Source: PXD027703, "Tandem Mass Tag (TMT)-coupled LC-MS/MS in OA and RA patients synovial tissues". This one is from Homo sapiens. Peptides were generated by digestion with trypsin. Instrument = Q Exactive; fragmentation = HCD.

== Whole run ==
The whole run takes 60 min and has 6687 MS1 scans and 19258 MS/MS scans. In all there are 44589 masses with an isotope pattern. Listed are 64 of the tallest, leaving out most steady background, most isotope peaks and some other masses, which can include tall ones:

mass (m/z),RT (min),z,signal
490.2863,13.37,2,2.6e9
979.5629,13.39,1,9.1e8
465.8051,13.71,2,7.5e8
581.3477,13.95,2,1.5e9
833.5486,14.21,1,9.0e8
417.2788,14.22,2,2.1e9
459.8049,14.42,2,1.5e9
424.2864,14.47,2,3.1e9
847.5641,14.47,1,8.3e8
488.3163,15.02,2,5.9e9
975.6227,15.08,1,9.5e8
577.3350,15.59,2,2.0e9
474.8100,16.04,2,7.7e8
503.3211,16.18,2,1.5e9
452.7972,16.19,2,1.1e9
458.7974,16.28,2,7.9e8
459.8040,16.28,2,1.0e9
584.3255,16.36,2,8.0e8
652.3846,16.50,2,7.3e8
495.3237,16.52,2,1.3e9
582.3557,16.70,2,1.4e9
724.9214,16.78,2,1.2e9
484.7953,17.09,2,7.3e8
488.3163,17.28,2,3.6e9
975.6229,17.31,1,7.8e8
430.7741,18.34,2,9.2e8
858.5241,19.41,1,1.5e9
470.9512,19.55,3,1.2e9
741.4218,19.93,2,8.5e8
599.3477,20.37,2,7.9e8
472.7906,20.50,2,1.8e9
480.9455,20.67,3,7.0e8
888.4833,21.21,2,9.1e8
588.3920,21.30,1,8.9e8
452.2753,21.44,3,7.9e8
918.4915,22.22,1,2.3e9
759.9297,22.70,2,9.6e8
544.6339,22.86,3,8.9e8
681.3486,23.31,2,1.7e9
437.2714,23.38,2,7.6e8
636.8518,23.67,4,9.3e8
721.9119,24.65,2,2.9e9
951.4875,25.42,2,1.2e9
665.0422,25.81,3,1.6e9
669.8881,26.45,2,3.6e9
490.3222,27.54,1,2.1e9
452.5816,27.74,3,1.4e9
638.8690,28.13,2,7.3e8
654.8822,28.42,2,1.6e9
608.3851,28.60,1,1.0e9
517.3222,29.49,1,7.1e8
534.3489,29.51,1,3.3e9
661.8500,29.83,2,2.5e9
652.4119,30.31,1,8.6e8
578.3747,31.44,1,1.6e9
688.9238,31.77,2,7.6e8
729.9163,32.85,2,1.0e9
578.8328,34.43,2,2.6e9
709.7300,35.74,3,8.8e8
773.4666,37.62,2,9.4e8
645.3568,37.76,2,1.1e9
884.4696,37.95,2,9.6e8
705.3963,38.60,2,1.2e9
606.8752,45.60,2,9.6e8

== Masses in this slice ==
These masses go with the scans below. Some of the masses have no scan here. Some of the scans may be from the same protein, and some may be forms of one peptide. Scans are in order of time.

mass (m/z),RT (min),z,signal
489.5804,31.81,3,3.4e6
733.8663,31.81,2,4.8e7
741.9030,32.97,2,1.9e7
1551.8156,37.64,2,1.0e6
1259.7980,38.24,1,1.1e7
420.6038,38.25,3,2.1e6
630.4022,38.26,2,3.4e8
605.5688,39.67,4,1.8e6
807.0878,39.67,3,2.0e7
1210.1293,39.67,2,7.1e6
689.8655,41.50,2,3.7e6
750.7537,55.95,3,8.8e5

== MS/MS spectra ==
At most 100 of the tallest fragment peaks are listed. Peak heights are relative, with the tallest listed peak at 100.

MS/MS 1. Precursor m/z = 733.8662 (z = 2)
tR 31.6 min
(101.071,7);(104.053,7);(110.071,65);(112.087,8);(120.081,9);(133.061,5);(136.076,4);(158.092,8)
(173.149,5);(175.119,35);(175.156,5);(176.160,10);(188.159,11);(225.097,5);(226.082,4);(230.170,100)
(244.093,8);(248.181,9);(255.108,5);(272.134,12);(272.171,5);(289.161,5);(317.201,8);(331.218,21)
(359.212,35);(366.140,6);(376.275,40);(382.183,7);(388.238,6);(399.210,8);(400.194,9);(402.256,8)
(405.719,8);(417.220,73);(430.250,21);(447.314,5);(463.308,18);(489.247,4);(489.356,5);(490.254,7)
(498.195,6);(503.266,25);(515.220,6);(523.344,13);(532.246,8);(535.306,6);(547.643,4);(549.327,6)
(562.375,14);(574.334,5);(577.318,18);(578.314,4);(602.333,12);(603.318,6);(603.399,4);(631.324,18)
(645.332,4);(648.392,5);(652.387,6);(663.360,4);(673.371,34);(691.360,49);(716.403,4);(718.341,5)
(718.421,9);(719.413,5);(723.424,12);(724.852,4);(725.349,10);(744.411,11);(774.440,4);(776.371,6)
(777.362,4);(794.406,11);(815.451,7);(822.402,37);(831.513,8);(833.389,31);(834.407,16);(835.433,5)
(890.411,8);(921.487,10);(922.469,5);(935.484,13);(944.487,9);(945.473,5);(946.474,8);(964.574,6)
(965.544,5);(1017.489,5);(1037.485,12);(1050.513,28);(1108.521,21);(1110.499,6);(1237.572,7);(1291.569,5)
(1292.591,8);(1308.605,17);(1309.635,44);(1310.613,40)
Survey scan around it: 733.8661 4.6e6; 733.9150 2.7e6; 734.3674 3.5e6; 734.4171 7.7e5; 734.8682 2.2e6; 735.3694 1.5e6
Shortlist:
1. (+229.16)-EAFNMIDQNR | 99%
Annotated peaks: 175.12 (y1) | 289.16 (y2) | 417.22 (y3) | 532.25 (y4) | 645.33 (y5) | 776.37 (y6) | 890.41 (y7) | 1037.49 (y8) | 1108.52 (y9) | 359.21 (b1) | 430.25 (b2) | 577.32 (b3) | 691.36 (b4) | 822.40 (b5) | 935.48 (b6) | 1050.51 (b7) | 158.09 (y1-NH3) | 272.13 (y2-NH3) | 399.21 (y3-H2O) | 400.19 (y3-NH3) | 515.22 (y4-NH3) | 331.22 (a1) | 402.26 (a2) | 549.33 (a3) | 794.41 (a5) | 725.35 (precursor-NH3(2+)) | 101.07 (imm. Q) | 104.05 (imm. M) | 112.09 (imm. R-NH3) | 120.08 (imm. F) | 230.17 (cleaved tag)

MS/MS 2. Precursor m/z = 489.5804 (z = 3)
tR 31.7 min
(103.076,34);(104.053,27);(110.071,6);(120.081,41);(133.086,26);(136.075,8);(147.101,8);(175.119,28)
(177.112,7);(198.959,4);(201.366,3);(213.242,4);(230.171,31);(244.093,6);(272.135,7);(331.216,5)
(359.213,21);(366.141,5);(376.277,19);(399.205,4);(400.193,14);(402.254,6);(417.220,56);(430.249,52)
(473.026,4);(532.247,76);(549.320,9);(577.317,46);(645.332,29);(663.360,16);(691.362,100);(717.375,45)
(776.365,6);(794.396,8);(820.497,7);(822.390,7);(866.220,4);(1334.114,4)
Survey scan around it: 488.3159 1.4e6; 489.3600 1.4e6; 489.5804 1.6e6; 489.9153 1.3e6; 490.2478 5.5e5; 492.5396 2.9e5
Same neutral mass as scan 1, in a different charge state and at about the same time. Shared peaks include scan 1's b2, b3, b4, y1, y3, y4, y5 and y6.
Shortlist:
1. (+229.16)-EAFNMIDQNR | 99%
Annotated peaks: 175.12 (y1) | 417.22 (y3) | 532.25 (y4) | 645.33 (y5) | 776.37 (y6) | 359.21 (b1) | 430.25 (b2) | 577.32 (b3) | 691.36 (b4) | 272.14 (y2-NH3) | 400.19 (y3-NH3) | 331.22 (a1) | 402.25 (a2) | 549.32 (a3) | 244.09 (internal DQ) | 104.05 (imm. M) | 120.08 (imm. F) | 230.17 (cleaved tag)

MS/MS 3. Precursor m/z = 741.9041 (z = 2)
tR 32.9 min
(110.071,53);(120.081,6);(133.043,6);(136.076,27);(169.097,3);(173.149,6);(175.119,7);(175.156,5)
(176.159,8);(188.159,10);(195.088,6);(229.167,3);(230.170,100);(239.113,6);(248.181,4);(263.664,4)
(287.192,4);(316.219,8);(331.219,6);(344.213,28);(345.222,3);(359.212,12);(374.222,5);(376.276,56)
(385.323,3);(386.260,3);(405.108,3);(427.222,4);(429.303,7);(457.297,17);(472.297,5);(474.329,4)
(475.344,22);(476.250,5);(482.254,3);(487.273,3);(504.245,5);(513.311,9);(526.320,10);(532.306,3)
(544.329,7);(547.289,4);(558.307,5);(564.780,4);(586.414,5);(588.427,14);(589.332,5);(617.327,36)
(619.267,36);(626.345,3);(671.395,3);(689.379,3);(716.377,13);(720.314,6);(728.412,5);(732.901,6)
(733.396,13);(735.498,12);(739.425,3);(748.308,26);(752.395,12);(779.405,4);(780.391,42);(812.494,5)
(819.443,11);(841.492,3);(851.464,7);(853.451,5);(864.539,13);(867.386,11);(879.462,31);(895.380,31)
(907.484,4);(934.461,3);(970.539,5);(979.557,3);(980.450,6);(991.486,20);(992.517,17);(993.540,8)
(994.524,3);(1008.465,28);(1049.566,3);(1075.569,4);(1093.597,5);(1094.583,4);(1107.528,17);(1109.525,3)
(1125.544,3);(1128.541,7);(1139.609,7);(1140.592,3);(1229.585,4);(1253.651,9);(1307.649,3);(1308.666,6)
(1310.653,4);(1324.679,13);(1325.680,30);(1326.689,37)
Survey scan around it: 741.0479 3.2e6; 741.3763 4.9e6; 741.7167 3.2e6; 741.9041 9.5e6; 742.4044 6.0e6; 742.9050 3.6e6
Shortlist:
1. (+229.16)-NC(+57.02)DEFLVK(+229.16) | 99%
Annotated peaks: 376.28 (y1) | 475.34 (y2) | 588.43 (y3) | 735.50 (y4) | 864.54 (y5) | 979.56 (y6) | 1139.61 (y7) | 344.21 (b1) | 504.25 (b2) | 619.27 (b3) | 748.31 (b4) | 895.38 (b5) | 1008.47 (b6) | 1107.53 (b7) | 316.22 (a1) | 476.25 (a2) | 720.31 (a4) | 867.39 (a5) | 732.90 (precursor-H2O(2+)) | 733.40 (precursor-NH3(2+)) | 405.11 (internal C(+57.02)DE) | 120.08 (imm. F) | 133.04 (imm. C(cam)) | 230.17 (cleaved tag)

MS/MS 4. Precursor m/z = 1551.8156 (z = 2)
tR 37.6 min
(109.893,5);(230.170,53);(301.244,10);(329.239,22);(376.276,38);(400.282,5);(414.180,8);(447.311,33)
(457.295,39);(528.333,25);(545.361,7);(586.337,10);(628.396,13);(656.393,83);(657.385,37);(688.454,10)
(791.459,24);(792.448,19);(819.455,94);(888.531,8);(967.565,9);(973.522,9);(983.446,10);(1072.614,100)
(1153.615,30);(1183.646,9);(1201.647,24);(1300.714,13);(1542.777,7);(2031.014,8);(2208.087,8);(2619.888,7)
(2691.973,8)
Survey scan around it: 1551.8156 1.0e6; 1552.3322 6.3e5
Shortlist:
1. (+229.16)-VQAQYPGVC(+57.02)INN(+0.98)EVVEPSAEQIAK(+229.16) | 45%
2. (+229.16)-VQAQYPGVC(+57.02)IN(+0.98)NEVVEPSAEQIAK(+229.16) | 30%
3. (+229.16)-VQAQYPGVC(+57.02)INNEVVEPSAEQIAK(+229.16) as its M+1 isotope | 10%
A deamidated peptide is hard to tell from a heavier isotope of the unmodified one.
Annotated peaks for the first candidate: 376.28 (y1) | 447.31 (y2) | 688.45 (y4) | 888.53 (y6) | 1201.65 (y9) | 1300.71 (y10) | 329.24 (b1) | 457.30 (b2) | 528.33 (b3) | 656.39 (b4) | 819.46 (b5) | 973.52 (b7) | 2031.01 (b16) | 1183.65 (y9-H2O) | 301.24 (a1) | 628.40 (a4) | 791.46 (a5) | 414.18 (internal PGVC(+57.02)) | 230.17 (cleaved tag)

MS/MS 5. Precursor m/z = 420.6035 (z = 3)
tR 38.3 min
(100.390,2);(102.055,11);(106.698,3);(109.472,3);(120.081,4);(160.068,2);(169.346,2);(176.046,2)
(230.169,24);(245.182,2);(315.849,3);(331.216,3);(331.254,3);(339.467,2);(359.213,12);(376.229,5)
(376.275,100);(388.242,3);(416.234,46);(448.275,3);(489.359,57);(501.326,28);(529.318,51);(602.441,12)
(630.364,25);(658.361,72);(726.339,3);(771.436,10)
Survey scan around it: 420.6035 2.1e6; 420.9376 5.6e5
Shortlist:
1. (+229.16)-EGLELLK(+229.16) | 98%
Annotated peaks: 376.28 (y1) | 489.36 (y2) | 245.18 (y2(2+)) | 602.44 (y3) | 359.21 (b1) | 416.23 (b2) | 529.32 (b3) | 658.36 (b4) | 331.22 (a1) | 388.24 (a2) | 501.33 (a3) | 630.36 (a4) | 102.06 (imm. E) | 230.17 (cleaved tag)

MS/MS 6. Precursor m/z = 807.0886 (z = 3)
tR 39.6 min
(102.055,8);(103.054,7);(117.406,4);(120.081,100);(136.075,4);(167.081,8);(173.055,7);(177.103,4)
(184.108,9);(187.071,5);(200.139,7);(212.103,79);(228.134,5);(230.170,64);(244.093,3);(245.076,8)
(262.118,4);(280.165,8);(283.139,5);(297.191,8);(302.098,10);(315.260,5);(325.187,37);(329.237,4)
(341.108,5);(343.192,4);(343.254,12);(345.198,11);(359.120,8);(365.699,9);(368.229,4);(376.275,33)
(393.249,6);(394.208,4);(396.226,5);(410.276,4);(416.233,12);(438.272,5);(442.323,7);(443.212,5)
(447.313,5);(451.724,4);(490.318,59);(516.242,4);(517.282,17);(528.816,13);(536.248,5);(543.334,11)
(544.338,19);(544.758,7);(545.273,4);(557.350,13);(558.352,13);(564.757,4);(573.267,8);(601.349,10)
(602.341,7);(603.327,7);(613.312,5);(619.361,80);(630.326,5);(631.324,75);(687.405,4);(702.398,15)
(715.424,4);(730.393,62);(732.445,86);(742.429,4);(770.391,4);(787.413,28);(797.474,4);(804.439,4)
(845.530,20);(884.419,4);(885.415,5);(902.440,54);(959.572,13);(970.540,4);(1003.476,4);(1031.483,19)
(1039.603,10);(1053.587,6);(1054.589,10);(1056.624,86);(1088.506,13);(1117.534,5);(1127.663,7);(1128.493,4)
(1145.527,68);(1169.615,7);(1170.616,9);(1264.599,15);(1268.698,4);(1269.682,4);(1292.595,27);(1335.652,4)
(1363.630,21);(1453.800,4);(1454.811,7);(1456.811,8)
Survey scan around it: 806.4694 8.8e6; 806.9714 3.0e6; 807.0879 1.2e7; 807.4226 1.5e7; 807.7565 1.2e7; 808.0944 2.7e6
Shortlist:
1. (+229.16)-DATNVGDEGGFAPNILENK(+229.16) | 99%
Annotated peaks: 376.28 (y1) | 490.32 (y2) | 619.36 (y3) | 732.45 (y4) | 845.53 (y5) | 959.57 (y6) | 1056.62 (y7) | 528.82 (y7(2+)) | 1127.66 (y8) | 345.20 (b1) | 416.23 (b2) | 517.28 (b3) | 631.32 (b4) | 730.39 (b5) | 787.41 (b6) | 902.44 (b7) | 1031.48 (b8) | 1088.51 (b9) | 1145.53 (b10) | 1292.60 (b11) | 1363.63 (b12) | 601.35 (y3-H2O) | 715.42 (y4-NH3) | 1039.60 (y7-NH3) | 613.31 (b4-H2O) | 770.39 (b6-NH3) | 885.42 (b7-NH3) | 1128.49 (b10-NH3) | 603.33 (a4) | 702.40 (a5) | 1117.53 (a10) | 1264.60 (a11) | 173.06 (internal GD) | 184.11 (internal PN-CO) | 187.07 (internal EG) | 200.14 (internal NI-CO) | 212.10 (internal PN) | 228.13 (internal NI) | 244.09 (internal EN) | 245.08 (internal DE) | 262.12 (internal GGF) | 283.14 (internal APN) | 302.10 (internal GDE) | 325.19 (internal PNI) | 359.12 (internal GDEG) | 396.23 (internal APNI) | 438.27 (internal PNIL) | 102.06 (imm. E) | 120.08 (imm. F) | 230.17 (cleaved tag)

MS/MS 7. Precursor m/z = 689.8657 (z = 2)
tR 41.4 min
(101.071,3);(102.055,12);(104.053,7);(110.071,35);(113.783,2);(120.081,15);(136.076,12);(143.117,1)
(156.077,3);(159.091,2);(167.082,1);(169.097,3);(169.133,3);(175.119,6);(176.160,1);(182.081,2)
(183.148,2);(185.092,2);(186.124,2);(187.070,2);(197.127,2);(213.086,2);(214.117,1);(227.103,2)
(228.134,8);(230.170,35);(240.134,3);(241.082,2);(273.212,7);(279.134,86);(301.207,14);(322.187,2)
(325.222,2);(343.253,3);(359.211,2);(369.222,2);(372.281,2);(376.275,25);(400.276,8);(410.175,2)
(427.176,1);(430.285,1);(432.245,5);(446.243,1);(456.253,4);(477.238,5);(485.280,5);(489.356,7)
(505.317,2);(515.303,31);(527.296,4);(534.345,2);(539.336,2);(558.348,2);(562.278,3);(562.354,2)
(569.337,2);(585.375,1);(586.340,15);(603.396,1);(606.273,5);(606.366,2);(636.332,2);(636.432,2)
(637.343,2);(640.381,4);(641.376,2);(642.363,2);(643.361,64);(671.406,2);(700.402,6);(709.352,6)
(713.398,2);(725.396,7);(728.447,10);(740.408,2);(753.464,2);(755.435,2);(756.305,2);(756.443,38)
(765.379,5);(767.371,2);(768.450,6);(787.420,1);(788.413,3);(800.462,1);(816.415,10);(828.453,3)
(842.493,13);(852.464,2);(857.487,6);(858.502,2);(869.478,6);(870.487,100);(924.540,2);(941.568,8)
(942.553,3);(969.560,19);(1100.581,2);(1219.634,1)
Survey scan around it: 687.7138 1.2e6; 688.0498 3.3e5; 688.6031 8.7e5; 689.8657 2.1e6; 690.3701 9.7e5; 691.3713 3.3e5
Shortlist:
1. (+229.16)-AVDAGLNVMPY | 99%
Annotated peaks: 182.08 (y1) | 279.13 (y2) | 410.18 (y3) | 301.21 (b1) | 400.28 (b2) | 515.30 (b3) | 586.34 (b4) | 643.36 (b5) | 756.44 (b6) | 870.49 (b7) | 969.56 (b8) | 273.21 (a1) | 372.28 (a2) | 558.35 (a4) | 728.45 (a6) | 842.49 (a7) | 941.57 (a8) | 186.12 (internal NV-CO) | 187.07 (internal DA) | 214.12 (internal NV) | 228.13 (internal LN) | 104.05 (imm. M) | 136.08 (imm. Y) | 230.17 (cleaved tag)

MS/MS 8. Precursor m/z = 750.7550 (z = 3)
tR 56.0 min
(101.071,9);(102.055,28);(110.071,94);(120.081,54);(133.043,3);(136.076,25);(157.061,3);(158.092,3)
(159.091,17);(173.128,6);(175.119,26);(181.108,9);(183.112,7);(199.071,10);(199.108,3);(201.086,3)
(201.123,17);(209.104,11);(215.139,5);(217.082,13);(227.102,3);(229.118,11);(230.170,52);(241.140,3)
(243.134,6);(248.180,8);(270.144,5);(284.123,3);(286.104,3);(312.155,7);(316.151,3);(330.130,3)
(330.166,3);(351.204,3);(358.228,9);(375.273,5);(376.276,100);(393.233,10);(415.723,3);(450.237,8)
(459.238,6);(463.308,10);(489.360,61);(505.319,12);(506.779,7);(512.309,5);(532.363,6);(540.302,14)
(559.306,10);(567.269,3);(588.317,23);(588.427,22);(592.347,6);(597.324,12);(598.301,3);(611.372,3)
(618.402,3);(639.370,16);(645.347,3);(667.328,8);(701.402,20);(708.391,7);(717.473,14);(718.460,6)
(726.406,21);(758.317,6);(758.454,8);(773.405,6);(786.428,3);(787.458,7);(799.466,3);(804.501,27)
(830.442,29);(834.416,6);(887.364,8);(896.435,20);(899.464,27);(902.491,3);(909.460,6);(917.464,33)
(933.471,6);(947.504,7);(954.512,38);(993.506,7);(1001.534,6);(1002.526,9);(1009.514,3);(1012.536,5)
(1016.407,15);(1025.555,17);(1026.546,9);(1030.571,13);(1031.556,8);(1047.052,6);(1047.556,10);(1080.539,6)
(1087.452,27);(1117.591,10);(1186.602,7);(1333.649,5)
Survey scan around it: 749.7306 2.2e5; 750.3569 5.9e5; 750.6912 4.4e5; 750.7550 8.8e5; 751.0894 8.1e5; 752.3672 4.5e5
Shortlist:
1. (+229.16)-QTELESLSSELSEVLK(+229.16) | 99%
Annotated peaks: 376.28 (y1) | 489.36 (y2) | 588.43 (y3) | 717.47 (y4) | 804.50 (y5) | 358.23 (b1) | 588.32 (b3) | 701.40 (b4) | 830.44 (b5) | 1117.59 (b8) | 899.46 (b6-H2O) | 1186.60 (b9-H2O) | 312.16 (internal LES-H2O) | 316.15 (internal SEV) | 330.17 (internal LES) | 101.07 (imm. Q) | 102.06 (imm. E) | 230.17 (cleaved tag)

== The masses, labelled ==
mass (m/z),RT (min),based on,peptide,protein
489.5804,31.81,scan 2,(+229.16)-EAFNMIDQNR,MYL9 (or a close relative)
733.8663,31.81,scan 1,(+229.16)-EAFNMIDQNR,MYL9 (or a close relative)
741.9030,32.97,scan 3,(+229.16)-NC(+57.02)DEFLVK(+229.16),ACO1
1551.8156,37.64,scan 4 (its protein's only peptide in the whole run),(+229.16)-VQAQYPGVC(+57.02)INN(+0.98)EVVEPSAEQIAK(+229.16) (uncertain),HNMT (rests on one peptide)
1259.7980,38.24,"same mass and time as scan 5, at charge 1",(+229.16)-EGLELLK(+229.16),ENO1 (or a close relative)
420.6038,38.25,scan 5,(+229.16)-EGLELLK(+229.16),ENO1 (or a close relative)
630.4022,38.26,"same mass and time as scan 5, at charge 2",(+229.16)-EGLELLK(+229.16),ENO1 (or a close relative)
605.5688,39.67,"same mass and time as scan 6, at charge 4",(+229.16)-DATNVGDEGGFAPNILENK(+229.16),ENO1
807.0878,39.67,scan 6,(+229.16)-DATNVGDEGGFAPNILENK(+229.16),ENO1
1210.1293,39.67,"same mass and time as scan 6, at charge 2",(+229.16)-DATNVGDEGGFAPNILENK(+229.16),ENO1
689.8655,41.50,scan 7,(+229.16)-AVDAGLNVMPY,ACO1
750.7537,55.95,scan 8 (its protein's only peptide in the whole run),(+229.16)-QTELESLSSELSEVLK(+229.16),GOLGA4 (rests on one peptide)

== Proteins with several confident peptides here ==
- Scans 3 and 7: 2 peptides of Cytoplasmic aconitate hydratase (ACO1, P21399). These scans cover residues 49-56 and 456-466 of its 889 residues.
- Scans 5 and 6: 2 peptides of Alpha-enolase (ENO1, P06733). These scans cover residues 203-228 of its 434 residues. 1 of the peptides could also come from a close relative.